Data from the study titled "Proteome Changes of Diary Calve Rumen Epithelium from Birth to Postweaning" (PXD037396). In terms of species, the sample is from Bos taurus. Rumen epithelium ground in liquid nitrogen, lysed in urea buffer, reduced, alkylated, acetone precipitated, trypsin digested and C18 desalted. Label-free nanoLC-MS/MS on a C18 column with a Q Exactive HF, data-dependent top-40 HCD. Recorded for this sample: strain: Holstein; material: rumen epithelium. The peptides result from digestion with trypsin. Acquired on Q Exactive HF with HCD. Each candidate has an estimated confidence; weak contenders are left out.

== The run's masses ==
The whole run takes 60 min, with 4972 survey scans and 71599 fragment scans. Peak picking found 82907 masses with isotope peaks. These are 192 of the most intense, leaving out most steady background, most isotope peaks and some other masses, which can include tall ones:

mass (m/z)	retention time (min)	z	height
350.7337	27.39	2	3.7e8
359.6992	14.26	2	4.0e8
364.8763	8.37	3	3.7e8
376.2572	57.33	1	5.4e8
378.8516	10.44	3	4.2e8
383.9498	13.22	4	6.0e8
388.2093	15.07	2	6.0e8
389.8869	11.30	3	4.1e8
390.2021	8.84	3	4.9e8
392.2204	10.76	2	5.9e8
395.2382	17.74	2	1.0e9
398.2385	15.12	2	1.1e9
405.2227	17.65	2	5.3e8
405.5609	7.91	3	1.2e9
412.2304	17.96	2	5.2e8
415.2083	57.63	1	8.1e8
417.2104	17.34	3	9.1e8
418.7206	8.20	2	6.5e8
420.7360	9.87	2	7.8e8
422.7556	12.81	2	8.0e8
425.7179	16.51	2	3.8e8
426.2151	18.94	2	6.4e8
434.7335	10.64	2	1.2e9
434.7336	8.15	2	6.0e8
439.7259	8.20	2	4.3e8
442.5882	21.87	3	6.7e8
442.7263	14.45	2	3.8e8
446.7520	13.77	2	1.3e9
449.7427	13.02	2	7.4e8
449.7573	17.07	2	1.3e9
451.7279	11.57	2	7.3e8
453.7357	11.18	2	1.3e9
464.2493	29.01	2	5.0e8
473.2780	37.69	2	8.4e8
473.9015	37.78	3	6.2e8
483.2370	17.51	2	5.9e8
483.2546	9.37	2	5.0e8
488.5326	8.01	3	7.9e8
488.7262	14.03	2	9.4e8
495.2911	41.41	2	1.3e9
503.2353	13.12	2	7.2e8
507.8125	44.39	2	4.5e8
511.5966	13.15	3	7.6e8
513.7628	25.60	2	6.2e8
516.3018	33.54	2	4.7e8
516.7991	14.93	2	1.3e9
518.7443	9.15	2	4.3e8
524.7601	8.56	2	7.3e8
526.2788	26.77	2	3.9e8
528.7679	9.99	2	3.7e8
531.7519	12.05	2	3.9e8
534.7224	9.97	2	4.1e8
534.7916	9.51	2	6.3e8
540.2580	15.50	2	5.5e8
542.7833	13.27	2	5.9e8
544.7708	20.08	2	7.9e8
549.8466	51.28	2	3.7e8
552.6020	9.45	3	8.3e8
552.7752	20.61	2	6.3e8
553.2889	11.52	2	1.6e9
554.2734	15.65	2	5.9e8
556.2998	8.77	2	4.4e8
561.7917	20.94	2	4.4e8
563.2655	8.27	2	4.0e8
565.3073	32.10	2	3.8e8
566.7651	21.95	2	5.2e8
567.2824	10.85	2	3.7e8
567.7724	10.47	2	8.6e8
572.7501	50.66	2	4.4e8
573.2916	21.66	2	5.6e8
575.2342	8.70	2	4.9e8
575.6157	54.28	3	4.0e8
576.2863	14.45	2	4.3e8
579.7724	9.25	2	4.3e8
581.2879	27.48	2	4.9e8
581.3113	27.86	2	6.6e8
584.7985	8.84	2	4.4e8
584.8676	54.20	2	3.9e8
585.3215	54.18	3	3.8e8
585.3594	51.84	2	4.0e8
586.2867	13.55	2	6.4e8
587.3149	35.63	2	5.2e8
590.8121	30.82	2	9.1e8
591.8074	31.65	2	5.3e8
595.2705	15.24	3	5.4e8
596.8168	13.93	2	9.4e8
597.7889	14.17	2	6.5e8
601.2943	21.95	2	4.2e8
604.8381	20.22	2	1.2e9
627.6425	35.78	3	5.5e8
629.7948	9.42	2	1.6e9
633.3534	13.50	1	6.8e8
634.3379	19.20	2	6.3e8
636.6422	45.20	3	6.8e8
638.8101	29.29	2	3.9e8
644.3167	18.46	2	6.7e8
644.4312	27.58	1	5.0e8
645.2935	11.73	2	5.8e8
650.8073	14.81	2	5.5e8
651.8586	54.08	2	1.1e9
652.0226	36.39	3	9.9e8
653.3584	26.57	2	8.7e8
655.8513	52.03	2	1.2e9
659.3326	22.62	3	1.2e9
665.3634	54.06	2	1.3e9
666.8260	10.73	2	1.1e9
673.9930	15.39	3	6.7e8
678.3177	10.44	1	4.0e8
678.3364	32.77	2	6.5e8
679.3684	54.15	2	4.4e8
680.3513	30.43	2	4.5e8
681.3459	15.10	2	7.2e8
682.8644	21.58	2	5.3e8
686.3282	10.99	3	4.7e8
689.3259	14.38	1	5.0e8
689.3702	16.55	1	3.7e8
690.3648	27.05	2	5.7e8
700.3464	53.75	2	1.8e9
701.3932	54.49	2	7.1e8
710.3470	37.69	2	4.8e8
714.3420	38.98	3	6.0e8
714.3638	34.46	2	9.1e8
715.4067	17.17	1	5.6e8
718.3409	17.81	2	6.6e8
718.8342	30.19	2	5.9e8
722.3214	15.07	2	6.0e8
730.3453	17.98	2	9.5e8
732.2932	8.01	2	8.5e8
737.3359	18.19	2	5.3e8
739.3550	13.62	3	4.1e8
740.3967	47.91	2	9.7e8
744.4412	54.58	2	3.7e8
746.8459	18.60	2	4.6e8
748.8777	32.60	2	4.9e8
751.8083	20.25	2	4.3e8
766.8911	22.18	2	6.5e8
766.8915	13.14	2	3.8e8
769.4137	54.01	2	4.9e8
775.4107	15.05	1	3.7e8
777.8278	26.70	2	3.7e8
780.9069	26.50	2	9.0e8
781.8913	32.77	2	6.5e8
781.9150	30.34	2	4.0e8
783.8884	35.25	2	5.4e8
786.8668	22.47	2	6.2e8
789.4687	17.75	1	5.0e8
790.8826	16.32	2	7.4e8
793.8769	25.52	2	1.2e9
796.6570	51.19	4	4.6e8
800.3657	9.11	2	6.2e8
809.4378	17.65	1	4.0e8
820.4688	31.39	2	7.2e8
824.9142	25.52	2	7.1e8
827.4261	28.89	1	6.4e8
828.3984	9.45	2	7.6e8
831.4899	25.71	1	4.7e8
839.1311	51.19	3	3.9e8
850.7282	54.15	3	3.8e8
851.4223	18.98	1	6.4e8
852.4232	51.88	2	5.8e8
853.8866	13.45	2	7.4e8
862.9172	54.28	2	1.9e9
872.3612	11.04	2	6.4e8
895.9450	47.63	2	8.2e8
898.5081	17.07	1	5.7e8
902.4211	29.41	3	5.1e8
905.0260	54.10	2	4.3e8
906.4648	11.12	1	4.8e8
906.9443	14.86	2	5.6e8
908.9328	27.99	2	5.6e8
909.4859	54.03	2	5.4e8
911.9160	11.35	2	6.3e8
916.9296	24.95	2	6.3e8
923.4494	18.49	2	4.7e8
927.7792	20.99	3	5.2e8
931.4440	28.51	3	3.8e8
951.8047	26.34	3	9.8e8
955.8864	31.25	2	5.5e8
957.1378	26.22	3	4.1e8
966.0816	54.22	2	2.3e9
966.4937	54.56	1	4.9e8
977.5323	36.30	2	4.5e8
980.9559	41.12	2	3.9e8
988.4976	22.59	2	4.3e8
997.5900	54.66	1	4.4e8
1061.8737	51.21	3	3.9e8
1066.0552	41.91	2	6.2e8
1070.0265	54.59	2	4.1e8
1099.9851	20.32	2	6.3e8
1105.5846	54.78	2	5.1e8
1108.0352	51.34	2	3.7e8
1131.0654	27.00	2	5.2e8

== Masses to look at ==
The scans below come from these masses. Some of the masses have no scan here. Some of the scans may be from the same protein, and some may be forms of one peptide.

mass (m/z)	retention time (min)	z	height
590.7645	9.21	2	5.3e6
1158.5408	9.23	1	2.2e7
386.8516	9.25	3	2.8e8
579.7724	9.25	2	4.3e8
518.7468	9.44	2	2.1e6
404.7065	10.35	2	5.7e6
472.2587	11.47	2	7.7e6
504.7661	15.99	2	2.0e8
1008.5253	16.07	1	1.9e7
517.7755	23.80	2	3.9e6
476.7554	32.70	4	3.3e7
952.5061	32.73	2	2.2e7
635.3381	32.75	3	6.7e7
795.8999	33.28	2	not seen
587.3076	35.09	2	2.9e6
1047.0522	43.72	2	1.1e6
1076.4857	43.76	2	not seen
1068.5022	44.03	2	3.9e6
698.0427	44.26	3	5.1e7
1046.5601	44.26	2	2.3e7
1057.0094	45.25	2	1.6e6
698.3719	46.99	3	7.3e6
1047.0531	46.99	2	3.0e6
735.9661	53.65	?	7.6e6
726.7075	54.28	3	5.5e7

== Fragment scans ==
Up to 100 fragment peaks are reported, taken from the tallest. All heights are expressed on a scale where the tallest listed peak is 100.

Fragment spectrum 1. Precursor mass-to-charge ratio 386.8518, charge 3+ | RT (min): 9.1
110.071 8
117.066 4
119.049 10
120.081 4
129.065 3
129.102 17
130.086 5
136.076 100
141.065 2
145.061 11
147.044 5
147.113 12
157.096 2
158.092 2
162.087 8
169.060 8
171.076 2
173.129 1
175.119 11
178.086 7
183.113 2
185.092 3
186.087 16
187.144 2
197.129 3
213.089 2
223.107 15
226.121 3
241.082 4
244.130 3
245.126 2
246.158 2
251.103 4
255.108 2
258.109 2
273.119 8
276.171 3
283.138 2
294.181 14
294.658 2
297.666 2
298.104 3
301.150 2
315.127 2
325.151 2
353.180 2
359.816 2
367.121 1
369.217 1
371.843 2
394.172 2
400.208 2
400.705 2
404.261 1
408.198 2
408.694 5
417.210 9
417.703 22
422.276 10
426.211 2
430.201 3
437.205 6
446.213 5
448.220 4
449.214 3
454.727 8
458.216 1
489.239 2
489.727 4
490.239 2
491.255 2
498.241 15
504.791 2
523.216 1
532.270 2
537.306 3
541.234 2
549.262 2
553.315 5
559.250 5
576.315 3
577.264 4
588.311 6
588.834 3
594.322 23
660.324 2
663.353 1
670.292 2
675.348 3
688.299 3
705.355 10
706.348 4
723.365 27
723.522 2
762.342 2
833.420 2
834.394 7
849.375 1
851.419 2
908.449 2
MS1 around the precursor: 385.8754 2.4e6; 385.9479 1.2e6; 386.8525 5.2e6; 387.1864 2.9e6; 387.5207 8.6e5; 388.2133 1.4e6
Leading candidate: YSGQEGDKFK
Estimated probability: 99%
Protein: Protein S100-A2 (S100A2, P10462)
Fragment ions:
ion	m/z
int. SG-28	117.066
immonium F	120.081
y1-18	129.102
y1-17	130.086
immonium Y	136.076
int. SG	145.061
y1	147.113
int. GQ-28	158.092
int. GQ	186.087
a2	223.107
int. DK	244.130
b2	251.103
int. SGQ-18	255.108
int. QE	258.109
int. SGQ	273.119
y2-18	276.171
y2	294.181
y5^2	297.666
int. GDK	301.150
y6-18^2	353.180
y7-18^2	417.210
y7-17^2	417.703
y3	422.276
y7^2	426.211
y8-17^2	446.213
int. GDKF	448.220
y8^2	454.727
y9-18^2	489.239
y9-17^2	489.727
y9^2	498.241
y4	537.306
y5-18	576.315
y5	594.322
y6-18	705.355
y6-17	706.348
y6	723.365
y7-18	833.420
y7-17	834.394
y7	851.419
y8	908.449

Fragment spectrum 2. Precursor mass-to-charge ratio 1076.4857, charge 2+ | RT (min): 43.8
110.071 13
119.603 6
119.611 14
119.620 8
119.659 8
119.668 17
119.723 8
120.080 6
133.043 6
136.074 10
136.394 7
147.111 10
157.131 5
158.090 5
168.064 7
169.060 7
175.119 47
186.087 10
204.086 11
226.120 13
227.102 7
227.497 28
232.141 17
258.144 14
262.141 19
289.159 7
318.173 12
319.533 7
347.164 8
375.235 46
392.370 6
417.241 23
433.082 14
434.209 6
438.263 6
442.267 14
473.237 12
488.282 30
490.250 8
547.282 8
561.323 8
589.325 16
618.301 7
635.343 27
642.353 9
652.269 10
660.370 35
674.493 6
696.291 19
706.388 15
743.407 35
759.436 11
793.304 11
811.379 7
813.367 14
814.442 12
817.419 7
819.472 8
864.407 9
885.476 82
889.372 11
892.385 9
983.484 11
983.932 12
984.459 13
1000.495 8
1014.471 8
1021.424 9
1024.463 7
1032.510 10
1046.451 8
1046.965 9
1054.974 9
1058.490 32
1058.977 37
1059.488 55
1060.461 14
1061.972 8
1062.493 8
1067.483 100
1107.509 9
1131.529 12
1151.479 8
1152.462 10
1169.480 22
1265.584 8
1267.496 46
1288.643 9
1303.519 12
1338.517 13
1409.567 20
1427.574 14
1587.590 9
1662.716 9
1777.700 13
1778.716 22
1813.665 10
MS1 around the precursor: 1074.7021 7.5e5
Leading candidate: GQVGGEINVEMDAAPGVDLSR + a calcium ion in place of two protons (+37.947 Da) (site open)
Estimated probability: 90%
Protein: Keratin, type I cytoskeletal 17 (KRT17, A1L595) (or a close relative)
Fragment ions:
ion	m/z
a2	158.090
b2-17	169.060
y1	175.119
b2	186.087
int. APG	226.120
y3	375.235
y4-17	473.237
y5	589.325
y7	743.407
b8	793.304
y8	814.442
y9	885.476
b9	892.385
y10-17	983.484
y19^2	983.932
y10	1000.495
b10	1021.424
precursor-18^2	1067.483
y11	1131.529
b11	1152.462
b12	1267.496
b13	1338.517
b14	1409.567
b17	1662.716

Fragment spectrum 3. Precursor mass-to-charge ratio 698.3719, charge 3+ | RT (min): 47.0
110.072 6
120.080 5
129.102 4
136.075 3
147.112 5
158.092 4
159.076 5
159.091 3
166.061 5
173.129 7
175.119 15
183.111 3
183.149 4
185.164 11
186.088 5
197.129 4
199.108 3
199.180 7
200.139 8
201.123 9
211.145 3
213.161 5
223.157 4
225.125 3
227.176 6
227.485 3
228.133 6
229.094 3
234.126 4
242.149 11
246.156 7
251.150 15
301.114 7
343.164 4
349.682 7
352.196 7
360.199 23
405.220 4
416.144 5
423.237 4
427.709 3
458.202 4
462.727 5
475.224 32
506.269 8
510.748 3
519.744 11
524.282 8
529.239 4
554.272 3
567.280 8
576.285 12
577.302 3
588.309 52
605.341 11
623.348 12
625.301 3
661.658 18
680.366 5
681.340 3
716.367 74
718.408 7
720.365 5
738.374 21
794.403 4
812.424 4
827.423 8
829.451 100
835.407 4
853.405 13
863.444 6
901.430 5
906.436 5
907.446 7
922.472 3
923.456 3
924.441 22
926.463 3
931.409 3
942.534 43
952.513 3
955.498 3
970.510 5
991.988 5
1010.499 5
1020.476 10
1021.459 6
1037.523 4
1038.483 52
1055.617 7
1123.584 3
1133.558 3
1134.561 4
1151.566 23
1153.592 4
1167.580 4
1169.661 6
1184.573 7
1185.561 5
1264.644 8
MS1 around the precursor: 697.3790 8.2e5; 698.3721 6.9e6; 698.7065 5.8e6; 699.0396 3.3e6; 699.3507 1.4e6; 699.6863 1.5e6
Leading candidate: IHTATVDN[Deamidated]ANLLLQIDNAR
Estimated probability: 99%
Protein: Keratin, type I cytoskeletal 17 (KRT17, A1L595) (or a close relative)
Fragment ions:
ion	m/z
immonium H	110.072
y1-17	158.092
int. TV-28	173.129
y1	175.119
int. TV-18	183.111
int. AN	186.088
int. LL-28	199.180
int. NL-28	200.139
int. TV	201.123
a2	223.157
int. LL	227.176
int. NL	228.133
int. LQ	242.149
y2	246.156
b2	251.150
int. N[Deamidated]AN	301.114
y6-18^2	349.682
b3	352.196
y3	360.199
b4-18	405.220
int. DN[Deamidated]AN	416.144
b4	423.237
y4-17	458.202
b9^2	462.727
y4	475.224
b5-18	506.269
b10^2	519.744
b5	524.282
b11-18^2	567.280
b11^2	576.285
y5	588.309
b6-18	605.341
b6	623.348
b13-18^2	680.366
y6	716.367
b7-18	720.365
b7	738.374
y7-17	812.424
y15-17^2	827.423
y7	829.451
b8	853.405
b9-18	906.436
b9	924.441
y8	942.534
b10-18	1020.476
b10-17	1021.459
b10	1038.483
y9	1055.617
b11-18	1133.558
b11-18 13C	1134.561
b11	1151.566
y10	1169.661
b12	1264.644

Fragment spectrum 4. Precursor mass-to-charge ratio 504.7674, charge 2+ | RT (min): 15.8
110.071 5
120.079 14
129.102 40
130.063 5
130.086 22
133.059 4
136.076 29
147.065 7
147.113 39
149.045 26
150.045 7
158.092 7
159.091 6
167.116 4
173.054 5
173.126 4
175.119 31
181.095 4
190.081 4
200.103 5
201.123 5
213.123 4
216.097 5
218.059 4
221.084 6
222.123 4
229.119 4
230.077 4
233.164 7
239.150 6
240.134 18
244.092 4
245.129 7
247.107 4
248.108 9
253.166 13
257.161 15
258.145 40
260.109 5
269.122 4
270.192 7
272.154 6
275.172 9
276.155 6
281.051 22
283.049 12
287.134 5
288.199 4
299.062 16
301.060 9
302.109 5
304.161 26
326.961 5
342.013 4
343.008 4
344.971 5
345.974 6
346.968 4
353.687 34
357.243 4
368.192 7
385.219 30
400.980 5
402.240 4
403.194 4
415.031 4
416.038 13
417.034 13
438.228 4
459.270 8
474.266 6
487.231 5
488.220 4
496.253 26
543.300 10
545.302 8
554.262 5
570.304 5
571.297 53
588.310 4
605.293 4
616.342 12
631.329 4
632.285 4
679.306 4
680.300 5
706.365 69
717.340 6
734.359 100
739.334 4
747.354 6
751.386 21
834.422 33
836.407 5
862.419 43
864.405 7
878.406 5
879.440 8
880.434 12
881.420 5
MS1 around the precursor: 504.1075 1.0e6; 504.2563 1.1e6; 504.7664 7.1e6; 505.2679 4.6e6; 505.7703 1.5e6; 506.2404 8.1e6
Leading candidate: IRDWYQK
Estimated probability: 99%
Protein: Keratin, type I cytoskeletal 17 (KRT17, A1L595) (or a close relative)
Fragment ions:
ion	m/z
y1-18	129.102
y1-17	130.086
immonium Y	136.076
y1	147.113
immonium W	159.091
b2-17	253.166
y2-18	257.161
y2-17	258.145
b2	270.192
y2	275.172
b3-17	368.192
b3	385.219
y3	438.228
precursor-17^2	496.253
a4	543.300
b4	571.297
a5	706.365
b5-17	717.340
b5	734.359
y5	739.334
a6	834.422
b6	862.419
y6-17	878.406

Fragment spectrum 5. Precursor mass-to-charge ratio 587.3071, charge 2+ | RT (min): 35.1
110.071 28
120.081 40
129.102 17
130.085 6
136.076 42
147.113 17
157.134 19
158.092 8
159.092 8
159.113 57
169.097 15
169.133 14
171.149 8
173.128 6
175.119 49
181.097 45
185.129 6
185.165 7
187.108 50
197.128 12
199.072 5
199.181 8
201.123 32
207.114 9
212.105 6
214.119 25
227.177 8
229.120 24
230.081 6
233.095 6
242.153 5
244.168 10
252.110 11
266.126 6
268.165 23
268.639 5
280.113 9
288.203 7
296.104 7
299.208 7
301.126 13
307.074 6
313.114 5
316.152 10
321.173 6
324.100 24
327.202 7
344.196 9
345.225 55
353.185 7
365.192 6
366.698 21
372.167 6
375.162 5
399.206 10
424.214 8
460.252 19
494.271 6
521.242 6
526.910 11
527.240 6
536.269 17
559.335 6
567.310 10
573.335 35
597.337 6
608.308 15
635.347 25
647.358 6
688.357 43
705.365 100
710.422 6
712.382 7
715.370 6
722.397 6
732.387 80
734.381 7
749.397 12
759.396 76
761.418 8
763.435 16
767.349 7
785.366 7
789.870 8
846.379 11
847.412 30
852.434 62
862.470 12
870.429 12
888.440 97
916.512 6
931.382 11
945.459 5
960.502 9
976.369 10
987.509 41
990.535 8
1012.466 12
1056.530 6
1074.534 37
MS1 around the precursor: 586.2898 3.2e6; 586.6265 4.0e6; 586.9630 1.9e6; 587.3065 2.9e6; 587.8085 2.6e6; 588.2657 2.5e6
Leading candidate: VSVEADIN[Deamidated]GLR
Estimated probability: 99%
Protein: Keratin, type I cytoskeletal 17 (KRT17, A1L595) (or a close relative)
Fragment ions:
ion	m/z
y1-17	158.092
a2	159.113
b2-18	169.097
y1	175.119
b2	187.108
b3-18	268.165
y2	288.203
int. SVE	316.152
y3	345.225
y4	460.252
y5	573.335
y6	688.357
y7	759.396
y8-18	870.429
y8	888.440
y9	987.509
y10-18	1056.530
y10	1074.534

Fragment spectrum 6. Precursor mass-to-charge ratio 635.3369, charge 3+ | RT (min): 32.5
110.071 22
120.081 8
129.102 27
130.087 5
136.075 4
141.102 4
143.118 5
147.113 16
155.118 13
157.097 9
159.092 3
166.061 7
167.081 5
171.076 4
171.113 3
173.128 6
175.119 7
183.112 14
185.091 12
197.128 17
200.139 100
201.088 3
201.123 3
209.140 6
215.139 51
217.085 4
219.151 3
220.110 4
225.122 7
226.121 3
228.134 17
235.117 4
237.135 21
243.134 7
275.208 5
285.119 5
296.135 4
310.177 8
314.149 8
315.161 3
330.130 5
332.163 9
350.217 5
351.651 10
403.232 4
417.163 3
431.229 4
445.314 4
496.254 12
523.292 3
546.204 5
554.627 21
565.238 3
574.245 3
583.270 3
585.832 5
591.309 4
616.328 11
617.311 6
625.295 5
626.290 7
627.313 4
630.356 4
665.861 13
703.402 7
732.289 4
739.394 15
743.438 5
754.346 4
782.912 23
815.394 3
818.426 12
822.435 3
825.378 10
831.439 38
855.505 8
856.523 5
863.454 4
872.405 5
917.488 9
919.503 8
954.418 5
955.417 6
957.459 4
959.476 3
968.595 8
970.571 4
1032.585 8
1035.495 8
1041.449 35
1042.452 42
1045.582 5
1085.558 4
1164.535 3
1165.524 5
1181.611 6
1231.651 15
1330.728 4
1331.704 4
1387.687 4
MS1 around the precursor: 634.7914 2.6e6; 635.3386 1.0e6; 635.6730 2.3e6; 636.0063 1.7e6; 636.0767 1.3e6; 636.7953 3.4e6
Leading candidate: ELPSFVGEKVDEEGLKK
Estimated probability: 99%
Protein: Protein S100-A2 (S100A2, P10462)
Fragment ions:
ion	m/z
immonium F	120.081
y1-18	129.102
y1-17	130.087
y1	147.113
a2	215.139
b2-18	225.122
b2	243.134
y2	275.208
int. PSFV	431.229
y4	445.314
y9^2	523.292
y15^3	554.627
y11^2	616.328
y12^2	665.861
y6	703.402
y13^2	739.394
y14^2	782.912
b15^2	815.394
y7	818.426
y15-18^2	822.435
y15^2	831.439
y8	917.488
y9	1045.582
y11	1231.651
y12	1330.728

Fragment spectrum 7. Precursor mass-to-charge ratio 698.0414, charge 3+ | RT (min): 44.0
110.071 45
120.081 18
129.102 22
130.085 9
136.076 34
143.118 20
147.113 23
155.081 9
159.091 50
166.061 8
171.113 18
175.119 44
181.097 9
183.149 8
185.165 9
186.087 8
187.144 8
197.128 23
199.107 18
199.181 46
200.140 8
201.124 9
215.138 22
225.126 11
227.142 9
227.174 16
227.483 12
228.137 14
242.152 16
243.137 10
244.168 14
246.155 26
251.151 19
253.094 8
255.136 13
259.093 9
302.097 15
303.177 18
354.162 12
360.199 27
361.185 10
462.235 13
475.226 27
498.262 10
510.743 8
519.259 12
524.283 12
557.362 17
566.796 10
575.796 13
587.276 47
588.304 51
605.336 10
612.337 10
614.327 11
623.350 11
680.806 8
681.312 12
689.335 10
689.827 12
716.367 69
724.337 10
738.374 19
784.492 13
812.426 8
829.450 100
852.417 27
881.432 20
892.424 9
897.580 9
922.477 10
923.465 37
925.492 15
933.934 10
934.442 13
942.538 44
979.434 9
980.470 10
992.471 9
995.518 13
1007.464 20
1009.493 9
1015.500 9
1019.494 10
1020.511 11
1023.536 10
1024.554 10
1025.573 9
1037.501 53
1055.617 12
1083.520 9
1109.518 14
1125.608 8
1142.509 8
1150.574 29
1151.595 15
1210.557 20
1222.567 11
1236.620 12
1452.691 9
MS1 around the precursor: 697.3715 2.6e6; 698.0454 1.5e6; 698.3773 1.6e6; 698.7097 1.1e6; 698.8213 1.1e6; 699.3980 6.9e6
Relative to scan 3, the neutral mass is about 0.99 Da lighter. Shared peaks include that scan's y2, y3, y4, y5, y6, y7, y8 and y9. Moved by the same mass, divided by the ion's charge: scan 3's b8 to 852.417, b9 to 923.465, b9^2 to 462.235, b10 to 1037.501, b10^2 to 519.259.
Leading candidate: IHTATVDNANLLLQIDNAR
Estimated probability: 99%
Protein: Keratin, type I cytoskeletal 17 (KRT17, A1L595) (or a close relative)
Fragment ions:
ion	m/z
immonium H	110.071
y1	175.119
int. NA	186.087
int. LL-28	199.181
int. TV	201.124
int. LL	227.174
int. LQ	242.152
y2	246.155
b2	251.151
b6-18^2	303.177
y3	360.199
b9^2	462.235
y4	475.226
b10-17^2	510.743
b10^2	519.259
b5	524.283
b11-18^2	566.796
b11^2	575.796
y5	588.304
b6-18	605.336
y11-17^2	612.337
b6	623.350
y6	716.367
b7	738.374
y7-17	812.426
y7	829.450
b8	852.417
b9	923.465
y8	942.538
b10-18	1019.494
b10	1037.501
y9	1055.617
b11	1150.574

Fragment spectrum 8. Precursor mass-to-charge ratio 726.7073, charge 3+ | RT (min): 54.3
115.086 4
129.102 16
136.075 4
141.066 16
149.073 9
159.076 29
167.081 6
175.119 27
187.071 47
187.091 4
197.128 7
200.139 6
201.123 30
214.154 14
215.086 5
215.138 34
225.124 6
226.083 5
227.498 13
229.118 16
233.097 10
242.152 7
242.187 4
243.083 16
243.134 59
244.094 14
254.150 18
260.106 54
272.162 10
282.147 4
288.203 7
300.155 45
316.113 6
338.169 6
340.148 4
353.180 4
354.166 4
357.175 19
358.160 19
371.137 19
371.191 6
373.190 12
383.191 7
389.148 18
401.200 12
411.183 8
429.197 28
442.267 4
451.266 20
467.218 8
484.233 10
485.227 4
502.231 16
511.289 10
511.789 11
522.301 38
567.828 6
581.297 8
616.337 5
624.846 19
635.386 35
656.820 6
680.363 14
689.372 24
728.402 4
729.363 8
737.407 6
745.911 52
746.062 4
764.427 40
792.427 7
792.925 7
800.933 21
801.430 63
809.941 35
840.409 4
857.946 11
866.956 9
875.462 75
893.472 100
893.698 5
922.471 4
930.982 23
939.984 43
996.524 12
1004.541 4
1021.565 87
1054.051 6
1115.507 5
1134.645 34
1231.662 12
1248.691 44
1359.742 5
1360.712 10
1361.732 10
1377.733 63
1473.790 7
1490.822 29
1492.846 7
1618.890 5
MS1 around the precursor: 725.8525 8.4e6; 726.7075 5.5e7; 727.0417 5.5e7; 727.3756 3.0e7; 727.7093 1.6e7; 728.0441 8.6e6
Leading candidate: ADLEMQIENLKEELAYLR
Estimated probability: 99%
Protein: Keratin, type I cytoskeletal 17 (KRT17, A1L595) (or a close relative)
Fragment ions:
ion	m/z
immonium Y	136.075
a2	159.076
y1	175.119
b2	187.071
int. DL-28	201.123
int. LE-28	215.138
int. LE-18	225.124
int. EN-18	226.083
int. DL	229.118
int. LK	242.187
int. LE	243.134
int. EN	244.094
int. MQ	260.106
a3	272.162
b3-18	282.147
y2	288.203
b3	300.155
int. DLE-18	340.148
int. QIE-18	353.180
int. IEN	357.175
int. DLE	358.160
int. EMQ-18	371.137
int. QIE	371.191
int. MQI	373.190
int. EMQ	389.148
a4	401.200
b4-18	411.183
b4	429.197
y3	451.266
int. LEMQ	502.231
y8^2	511.289
y8^2 13C	511.789
y4	522.301
y9^2	567.828
y10-17^2	616.337
y10^2	624.846
y5	635.386
y11-18^2	680.363
y11^2	689.372
y12^2	745.911
y6	764.427
y13-18^2	800.933
y13-17^2	801.430
y13^2	809.941
y14-17^2	866.956
y14^2	875.462
y7	893.472
y15-18^2	930.982
y15^2	939.984
y16^2	996.524
y8-17	1004.541
y8	1021.565
y9	1134.645
y10-17	1231.662
y10	1248.691
y11-17	1360.712
y11	1377.733
y12-17	1473.790
y12	1490.822
y13	1618.890

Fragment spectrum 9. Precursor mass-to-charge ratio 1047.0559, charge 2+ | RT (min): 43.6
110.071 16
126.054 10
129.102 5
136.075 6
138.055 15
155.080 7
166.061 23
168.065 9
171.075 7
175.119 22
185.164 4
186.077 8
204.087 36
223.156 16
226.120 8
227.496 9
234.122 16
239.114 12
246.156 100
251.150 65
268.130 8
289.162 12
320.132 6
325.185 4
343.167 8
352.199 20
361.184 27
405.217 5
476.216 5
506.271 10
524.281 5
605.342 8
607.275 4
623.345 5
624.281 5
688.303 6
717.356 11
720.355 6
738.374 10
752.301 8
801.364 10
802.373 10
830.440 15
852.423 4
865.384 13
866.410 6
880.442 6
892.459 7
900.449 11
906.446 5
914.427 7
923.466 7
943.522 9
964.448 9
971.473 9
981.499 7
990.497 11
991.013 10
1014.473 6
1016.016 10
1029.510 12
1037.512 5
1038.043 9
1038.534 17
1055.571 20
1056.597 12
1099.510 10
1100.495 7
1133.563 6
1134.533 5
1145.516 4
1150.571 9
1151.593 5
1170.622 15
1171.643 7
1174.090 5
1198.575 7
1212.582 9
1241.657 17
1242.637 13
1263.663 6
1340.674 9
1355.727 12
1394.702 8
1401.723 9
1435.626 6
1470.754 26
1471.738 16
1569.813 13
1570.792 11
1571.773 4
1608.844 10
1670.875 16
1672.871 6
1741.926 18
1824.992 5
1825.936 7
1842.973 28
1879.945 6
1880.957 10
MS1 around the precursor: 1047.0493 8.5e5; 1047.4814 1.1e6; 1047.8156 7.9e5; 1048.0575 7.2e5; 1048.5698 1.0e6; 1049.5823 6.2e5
The same neutral mass as scan 3, at another charge, but 3 min earlier. A modification may sit on another residue here, which would move the fragments between the two sites. Shared peaks include that scan's b2, b3, b5, b6, b7, y1 and y2.
Leading candidate: IHTATVDNANLLLQIDN[Deamidated]AR
Estimated probability: 99%
Protein: Keratin, type I cytoskeletal 17 (KRT17, A1L595) (or a close relative)
Fragment ions:
ion	m/z
immonium H	110.071
y1	175.119
a2	223.156
int. HT	239.114
y2	246.156
b2	251.150
b3	352.199
y3	361.184
b4-18	405.217
y4	476.216
b5-18	506.271
b5	524.281
b6-18	605.342
b6	623.345
y6	717.356
b7-18	720.355
b7	738.374
y7	830.440
b8	852.423
b9-17	906.446
b9	923.466
y8	943.522
y18-18^2	981.499
y18^2	990.497
b10	1037.512
precursor-18^2	1038.043
precursor-17^2	1038.534
y9	1056.597
b11-17	1133.563
b11	1150.571
b12	1263.663
y12	1355.727
y13	1470.754
y14	1569.813
y15	1670.875
y16	1741.926
y17-17	1825.936
y17	1842.973

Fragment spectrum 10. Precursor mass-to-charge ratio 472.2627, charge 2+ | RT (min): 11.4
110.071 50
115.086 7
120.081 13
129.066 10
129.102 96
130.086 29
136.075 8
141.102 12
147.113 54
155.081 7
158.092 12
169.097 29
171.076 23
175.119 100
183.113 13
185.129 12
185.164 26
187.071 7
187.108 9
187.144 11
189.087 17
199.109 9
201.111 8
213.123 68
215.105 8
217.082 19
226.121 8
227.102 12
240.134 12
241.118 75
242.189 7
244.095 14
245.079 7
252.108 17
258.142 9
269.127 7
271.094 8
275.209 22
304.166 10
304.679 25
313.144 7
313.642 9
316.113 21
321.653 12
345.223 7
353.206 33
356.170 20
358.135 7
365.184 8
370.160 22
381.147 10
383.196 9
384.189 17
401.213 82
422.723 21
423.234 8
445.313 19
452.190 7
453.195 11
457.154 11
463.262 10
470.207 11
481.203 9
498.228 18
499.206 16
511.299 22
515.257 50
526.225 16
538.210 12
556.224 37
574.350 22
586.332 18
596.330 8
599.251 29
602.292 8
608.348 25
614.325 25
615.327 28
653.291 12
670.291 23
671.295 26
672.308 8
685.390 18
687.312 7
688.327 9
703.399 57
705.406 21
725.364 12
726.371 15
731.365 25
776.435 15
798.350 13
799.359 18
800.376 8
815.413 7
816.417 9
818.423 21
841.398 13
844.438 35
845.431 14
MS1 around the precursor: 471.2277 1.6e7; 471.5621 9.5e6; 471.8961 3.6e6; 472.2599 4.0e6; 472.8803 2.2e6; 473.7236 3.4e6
Against scan 6, the neutral mass is about 960.48 Da lighter. Shared peaks include scan 6's y1, y2, y4, y6 and y7.
Leading candidate: [Delta:H(2)C(2)]-VDEEGLKK
Estimated probability: 70%
Other contenders: something else, probability 30%
Protein: Protein S100-A2 (S100A2, P10462), if the peptide is right
Fragment ions:
ion	m/z
y1-18	129.102
y1-17	130.086
y1	147.113
a2	213.123
b2	241.118
y2	275.209
int. EEG	316.113
b3	370.160
y4	445.313
b4	499.206
b5-18	538.210
b5	556.224
y5	574.350
y6-18	685.390
y6	703.399
y7	818.423

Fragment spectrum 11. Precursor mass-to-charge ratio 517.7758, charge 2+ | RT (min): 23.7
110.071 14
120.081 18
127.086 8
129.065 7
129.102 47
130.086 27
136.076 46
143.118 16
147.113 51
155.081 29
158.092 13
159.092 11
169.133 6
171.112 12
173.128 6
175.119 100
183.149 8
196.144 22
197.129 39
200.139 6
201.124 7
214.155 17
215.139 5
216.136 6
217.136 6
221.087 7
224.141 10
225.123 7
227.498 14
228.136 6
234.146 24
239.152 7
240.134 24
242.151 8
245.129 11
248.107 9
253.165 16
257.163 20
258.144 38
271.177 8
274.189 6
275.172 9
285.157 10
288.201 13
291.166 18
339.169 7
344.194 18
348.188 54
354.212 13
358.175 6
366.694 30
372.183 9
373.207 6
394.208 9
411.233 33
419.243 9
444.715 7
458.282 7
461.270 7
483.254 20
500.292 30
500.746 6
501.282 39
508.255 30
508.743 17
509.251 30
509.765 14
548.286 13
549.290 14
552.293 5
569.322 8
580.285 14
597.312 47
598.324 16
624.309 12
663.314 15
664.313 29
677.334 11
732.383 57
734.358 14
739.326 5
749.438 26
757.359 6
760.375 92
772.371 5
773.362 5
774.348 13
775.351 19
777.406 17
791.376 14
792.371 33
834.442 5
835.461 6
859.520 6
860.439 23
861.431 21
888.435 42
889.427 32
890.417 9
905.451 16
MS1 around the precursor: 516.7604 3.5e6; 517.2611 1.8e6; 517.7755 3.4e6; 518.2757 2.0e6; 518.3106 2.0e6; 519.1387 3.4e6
Against scan 4, the neutral mass is about 26.02 Da heavier. The peaks in common include that scan's y1, y2 and y5. Moved by the same mass: that scan's b3 to 411.233, b4 to 597.312, b5 to 760.375, b6 to 888.435.
Leading candidate: [Delta:H(2)C(2)]-IRDWYQK
Estimated probability: 60%
Other contenders: something else, probability 40%
Protein: Keratin, type I cytoskeletal 17 (KRT17, A1L595) (or a close relative), if the peptide is right
Fragment ions:
ion	m/z
y1-18	129.102
y1-17	130.086
immonium Y	136.076
y1	147.113
immonium W	159.092
y2-17	258.144
y2	275.172
b5-17^2	372.183
b3-17	394.208
b3	411.233
b6^2	444.715
precursor-17^2	509.251
b4-17	580.285
b4	597.312
y4	624.309
a5	732.383
y5	739.326
b5	760.375
a6	860.439
b6	888.435

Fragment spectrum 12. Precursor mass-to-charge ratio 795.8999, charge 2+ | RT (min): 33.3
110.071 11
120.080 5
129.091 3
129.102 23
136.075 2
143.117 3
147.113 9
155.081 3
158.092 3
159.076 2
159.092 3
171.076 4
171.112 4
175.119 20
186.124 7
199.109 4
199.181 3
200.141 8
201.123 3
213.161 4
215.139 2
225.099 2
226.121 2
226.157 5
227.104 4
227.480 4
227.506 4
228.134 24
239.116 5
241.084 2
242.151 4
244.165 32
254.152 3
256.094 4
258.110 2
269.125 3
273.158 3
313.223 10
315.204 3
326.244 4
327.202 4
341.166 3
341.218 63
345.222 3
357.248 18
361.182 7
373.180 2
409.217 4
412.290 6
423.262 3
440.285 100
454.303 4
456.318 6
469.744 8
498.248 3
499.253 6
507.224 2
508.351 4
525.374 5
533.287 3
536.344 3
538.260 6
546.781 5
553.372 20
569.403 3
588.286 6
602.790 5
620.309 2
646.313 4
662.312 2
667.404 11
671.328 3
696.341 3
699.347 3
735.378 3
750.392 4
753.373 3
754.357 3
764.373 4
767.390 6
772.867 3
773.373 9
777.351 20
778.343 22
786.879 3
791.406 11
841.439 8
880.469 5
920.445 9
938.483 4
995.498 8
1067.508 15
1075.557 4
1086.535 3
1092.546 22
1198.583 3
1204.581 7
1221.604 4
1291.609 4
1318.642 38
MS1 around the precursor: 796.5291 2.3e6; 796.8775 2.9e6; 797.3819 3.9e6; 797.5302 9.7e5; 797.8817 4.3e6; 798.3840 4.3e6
Leading candidate: SGKPEPDIFLTC[Carbamidomethyl]AR
Estimated probability: 99%
Protein: Pseudouridine 5'-phosphatase (PUDP, A0AAA9TKF0)
Fragment ions:
ion	m/z
immonium F	120.080
y1-17	158.092
y1	175.119
b3	273.158
y8^2	498.248
b5	499.253
y4	507.224
y9-17^2	538.260
y9^2	546.781
y10-17^2	602.790
y5	620.309
y6	767.390
y7	880.469
y8	995.498
y9	1092.546
y10-17	1204.581
y10	1221.604
y11	1318.642
Likely co-fragmented peptide: VAMSHFEPNEYIR (2+, m/z 796.88): b2 171.112, y6 791.406, y7 920.445, y8 1067.508, y10 1291.609

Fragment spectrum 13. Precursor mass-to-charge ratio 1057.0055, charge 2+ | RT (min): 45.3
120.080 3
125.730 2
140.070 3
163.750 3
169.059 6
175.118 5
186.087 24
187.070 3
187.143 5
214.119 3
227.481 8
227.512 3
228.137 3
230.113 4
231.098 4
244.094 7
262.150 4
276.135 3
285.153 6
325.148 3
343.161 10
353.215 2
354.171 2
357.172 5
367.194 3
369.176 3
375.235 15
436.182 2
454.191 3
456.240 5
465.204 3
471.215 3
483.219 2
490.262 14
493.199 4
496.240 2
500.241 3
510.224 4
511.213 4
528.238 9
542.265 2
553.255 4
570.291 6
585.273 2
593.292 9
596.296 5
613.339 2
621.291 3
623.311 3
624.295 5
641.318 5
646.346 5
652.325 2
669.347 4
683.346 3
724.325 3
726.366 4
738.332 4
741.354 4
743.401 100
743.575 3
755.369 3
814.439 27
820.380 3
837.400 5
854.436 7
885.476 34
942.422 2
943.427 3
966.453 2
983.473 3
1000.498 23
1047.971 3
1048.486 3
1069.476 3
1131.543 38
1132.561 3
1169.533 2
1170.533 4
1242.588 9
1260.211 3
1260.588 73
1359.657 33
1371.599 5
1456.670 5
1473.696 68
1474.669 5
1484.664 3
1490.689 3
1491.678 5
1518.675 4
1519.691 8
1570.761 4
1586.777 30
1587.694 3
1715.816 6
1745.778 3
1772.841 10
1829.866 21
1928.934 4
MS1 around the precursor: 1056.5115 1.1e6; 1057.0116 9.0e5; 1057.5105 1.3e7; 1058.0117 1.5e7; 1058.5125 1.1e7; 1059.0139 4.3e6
Leading candidate: unidentified

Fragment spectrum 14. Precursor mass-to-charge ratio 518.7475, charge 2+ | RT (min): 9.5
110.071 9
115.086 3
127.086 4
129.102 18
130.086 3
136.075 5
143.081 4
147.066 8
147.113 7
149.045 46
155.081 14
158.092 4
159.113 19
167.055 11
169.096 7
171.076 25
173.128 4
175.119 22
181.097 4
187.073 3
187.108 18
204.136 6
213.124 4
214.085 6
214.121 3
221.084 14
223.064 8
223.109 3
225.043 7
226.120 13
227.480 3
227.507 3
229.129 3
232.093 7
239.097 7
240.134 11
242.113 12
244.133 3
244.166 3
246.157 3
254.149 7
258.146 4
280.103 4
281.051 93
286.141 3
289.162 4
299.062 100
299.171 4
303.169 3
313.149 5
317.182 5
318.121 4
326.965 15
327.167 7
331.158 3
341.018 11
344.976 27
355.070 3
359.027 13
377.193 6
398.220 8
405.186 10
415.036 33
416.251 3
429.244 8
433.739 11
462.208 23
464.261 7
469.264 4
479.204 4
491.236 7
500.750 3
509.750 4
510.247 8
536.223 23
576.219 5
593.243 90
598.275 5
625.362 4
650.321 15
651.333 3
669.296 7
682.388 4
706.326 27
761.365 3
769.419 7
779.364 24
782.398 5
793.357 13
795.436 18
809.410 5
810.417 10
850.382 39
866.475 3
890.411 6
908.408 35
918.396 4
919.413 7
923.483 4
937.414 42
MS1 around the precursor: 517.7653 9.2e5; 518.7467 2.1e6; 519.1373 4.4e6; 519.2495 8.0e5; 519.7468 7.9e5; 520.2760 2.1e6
Leading candidate: VSGSLGGGSC[Carbamidomethyl]R
Estimated probability: 99%
Protein: Keratin, type I cytoskeletal 17 (KRT17, A1L595) (or a close relative)
Fragment ions:
ion	m/z
y1-17	158.092
a2	159.113
b2-18	169.096
y1	175.119
b2	187.108
b3-18	226.120
int. SGS	232.093
b3	244.133
b4-18	313.149
y2-17	318.121
b4	331.158
y4	479.204
precursor-18^2	509.750
y5	536.223
y6-17	576.219
y6	593.243
y7	706.326
y8	793.357
y9	850.382
y10-18	919.413
y10	937.414
Likely co-fragmented peptide: KEEGEAFAR (2+, m/z 518.76): y2 246.157, b2 258.146, y4 464.261, y6 650.321, y7 779.364, y8 908.408

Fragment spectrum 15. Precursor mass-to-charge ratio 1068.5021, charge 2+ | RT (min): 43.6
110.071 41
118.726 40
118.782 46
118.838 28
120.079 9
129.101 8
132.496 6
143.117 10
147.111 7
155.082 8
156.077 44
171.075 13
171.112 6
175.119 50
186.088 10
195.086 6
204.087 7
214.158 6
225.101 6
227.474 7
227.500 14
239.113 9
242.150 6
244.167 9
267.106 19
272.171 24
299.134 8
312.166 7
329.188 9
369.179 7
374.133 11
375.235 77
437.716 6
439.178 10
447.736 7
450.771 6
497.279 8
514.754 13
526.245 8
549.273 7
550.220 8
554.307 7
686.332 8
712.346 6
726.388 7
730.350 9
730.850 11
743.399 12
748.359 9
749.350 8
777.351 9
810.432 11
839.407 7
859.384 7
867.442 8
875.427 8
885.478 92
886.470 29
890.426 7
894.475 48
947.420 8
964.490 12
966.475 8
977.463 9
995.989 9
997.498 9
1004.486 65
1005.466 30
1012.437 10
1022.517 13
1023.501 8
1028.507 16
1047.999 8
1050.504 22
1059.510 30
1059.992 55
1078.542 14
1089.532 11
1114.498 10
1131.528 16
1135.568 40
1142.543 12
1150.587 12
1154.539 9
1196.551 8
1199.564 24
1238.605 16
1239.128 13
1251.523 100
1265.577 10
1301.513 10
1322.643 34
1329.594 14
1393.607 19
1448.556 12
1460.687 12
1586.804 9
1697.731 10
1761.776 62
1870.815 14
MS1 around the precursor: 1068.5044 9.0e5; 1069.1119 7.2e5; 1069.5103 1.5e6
Leading candidate: GQVGGEINVEMDAAPGVDLSR with a sodium ion in place of a proton (+21.982 Da); the site is not settled
Estimated probability: 35%
Other contenders: something else, probability 65%
Protein: Keratin, type I cytoskeletal 17 (KRT17, A1L595) (or a close relative), if the peptide is right
Fragment ions:
ion	m/z
y1	175.119
b2	186.088
int. PGVD	369.179
y3	375.235
b6	550.220
y7-17	726.388
y7	743.399
a8	749.350
b8	777.351
b9-17	859.384
y9	885.478
a10	977.463
b10	1005.466
precursor-18^2	1059.510
precursor-17^2	1059.992
y11-17	1114.498
y11	1131.528
b12	1251.523
b14	1393.607
y15	1586.804
b18	1761.776

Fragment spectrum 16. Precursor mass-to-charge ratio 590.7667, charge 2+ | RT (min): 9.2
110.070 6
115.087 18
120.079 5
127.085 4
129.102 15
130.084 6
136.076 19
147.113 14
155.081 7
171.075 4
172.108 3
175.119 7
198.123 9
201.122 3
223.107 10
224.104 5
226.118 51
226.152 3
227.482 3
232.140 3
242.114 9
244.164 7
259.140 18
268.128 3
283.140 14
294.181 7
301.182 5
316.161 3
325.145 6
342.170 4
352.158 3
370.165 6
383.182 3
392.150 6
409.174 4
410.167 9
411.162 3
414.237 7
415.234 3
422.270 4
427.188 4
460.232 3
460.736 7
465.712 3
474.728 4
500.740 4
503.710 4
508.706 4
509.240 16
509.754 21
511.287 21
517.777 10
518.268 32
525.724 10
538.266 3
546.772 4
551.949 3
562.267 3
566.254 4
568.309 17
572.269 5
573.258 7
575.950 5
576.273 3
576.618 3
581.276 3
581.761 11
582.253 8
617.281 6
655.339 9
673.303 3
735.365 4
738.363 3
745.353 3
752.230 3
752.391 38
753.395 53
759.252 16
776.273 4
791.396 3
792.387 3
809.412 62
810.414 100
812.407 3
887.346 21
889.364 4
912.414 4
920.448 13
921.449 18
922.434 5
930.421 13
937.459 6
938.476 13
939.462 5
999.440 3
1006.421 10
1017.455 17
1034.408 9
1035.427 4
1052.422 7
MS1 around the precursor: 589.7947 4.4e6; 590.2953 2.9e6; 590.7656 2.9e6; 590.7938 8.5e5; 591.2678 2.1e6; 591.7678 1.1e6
Compared with scan 1, the neutral mass is about 21.99 Da heavier. The peaks in common include scan 1's y1, y2 and y3. Shifted by that mass, divided by the ion's charge: that scan's y6 to 745.353, y8 to 930.421, y8^2 to 465.712, y9^2 to 509.240.
Leading candidate: YSGQEGDKFK and a sodium ion in place of a proton (+21.982 Da), position not fixed by the fragments
Estimated probability: 90%
Protein: Protein S100-A2 (S100A2, P10462)
Fragment ions:
ion	m/z
immonium F	120.079
y1-18	129.102
y1-17	130.084
immonium Y	136.076
y1	147.113
a2	223.107
y2	294.181
y3	422.270
y8^2	465.712
b9-18^2	508.706
y9^2	509.240
precursor-18^2	581.761
precursor-17^2	582.253
y6	745.353
b7	759.252
b8	887.346
y8-18	912.414
y8	930.421
y9-18	999.440
a9	1006.421
y9	1017.455
b9	1034.408

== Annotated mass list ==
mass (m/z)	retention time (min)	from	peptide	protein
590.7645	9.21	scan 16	YSGQEGDKFK with a sodium ion in place of a proton (+21.982 Da) (unlocalised)	S100A2
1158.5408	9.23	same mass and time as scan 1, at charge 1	YSGQEGDKFK	S100A2
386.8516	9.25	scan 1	YSGQEGDKFK	S100A2
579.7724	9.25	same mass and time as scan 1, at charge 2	YSGQEGDKFK	S100A2
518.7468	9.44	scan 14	VSGSLGGGSC[Carbamidomethyl]R	KRT17 (or a close relative)
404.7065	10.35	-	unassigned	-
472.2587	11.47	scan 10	[Delta:H(2)C(2)]-VDEEGLKK (uncertain)	S100A2, if the peptide is right
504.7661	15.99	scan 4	IRDWYQK	KRT17 (or a close relative)
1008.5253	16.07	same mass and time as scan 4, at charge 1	IRDWYQK	KRT17 (or a close relative)
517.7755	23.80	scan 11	[Delta:H(2)C(2)]-IRDWYQK (uncertain)	KRT17 (or a close relative), if the peptide is right
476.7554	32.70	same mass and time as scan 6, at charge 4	ELPSFVGEKVDEEGLKK	S100A2
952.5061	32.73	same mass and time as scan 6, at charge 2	ELPSFVGEKVDEEGLKK	S100A2
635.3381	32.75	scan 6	ELPSFVGEKVDEEGLKK	S100A2
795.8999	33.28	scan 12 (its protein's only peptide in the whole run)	SGKPEPDIFLTC[Carbamidomethyl]AR	PUDP (rests on one peptide)
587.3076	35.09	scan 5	VSVEADIN[Deamidated]GLR	KRT17 (or a close relative)
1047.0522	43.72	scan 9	IHTATVDNANLLLQIDN[Deamidated]AR	KRT17 (or a close relative)
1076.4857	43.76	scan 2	GQVGGEINVEMDAAPGVDLSR, carrying a calcium ion in place of two protons (+37.947 Da) at an undetermined site	KRT17 (or a close relative)
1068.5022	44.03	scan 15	GQVGGEINVEMDAAPGVDLSR and a sodium ion in place of a proton (+21.982 Da), position not fixed by the fragments (only a guess)	KRT17 (or a close relative), if the peptide is right
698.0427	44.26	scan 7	IHTATVDNANLLLQIDNAR	KRT17 (or a close relative)
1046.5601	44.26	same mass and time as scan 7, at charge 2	IHTATVDNANLLLQIDNAR	KRT17 (or a close relative)
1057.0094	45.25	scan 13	unassigned	-
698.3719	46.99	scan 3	IHTATVDN[Deamidated]ANLLLQIDNAR	KRT17 (or a close relative)
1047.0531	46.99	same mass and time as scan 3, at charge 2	IHTATVDN[Deamidated]ANLLLQIDNAR	KRT17 (or a close relative)
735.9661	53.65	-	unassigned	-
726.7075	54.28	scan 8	ADLEMQIENLKEELAYLR	KRT17 (or a close relative)

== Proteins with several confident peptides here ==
- Scans 1, 6 and 16: 2 peptides of Protein S100-A2 (S100A2, P10462). These scans cover residues 19-28 and 41-57 of its 97 residues. Scan 10 may belong here too.
- Scans 2, 3, 4, 5, 7, 8, 9 and 14: 6 peptides of Keratin, type I cytoskeletal 17 (KRT17, A1L595). These scans cover residues 29-39, 124-130, 153-171, 189-199, 210-227 and 239-259 of its 441 residues. 1 of the peptides could also come from a close relative. Scans 11 and 15 may belong here too.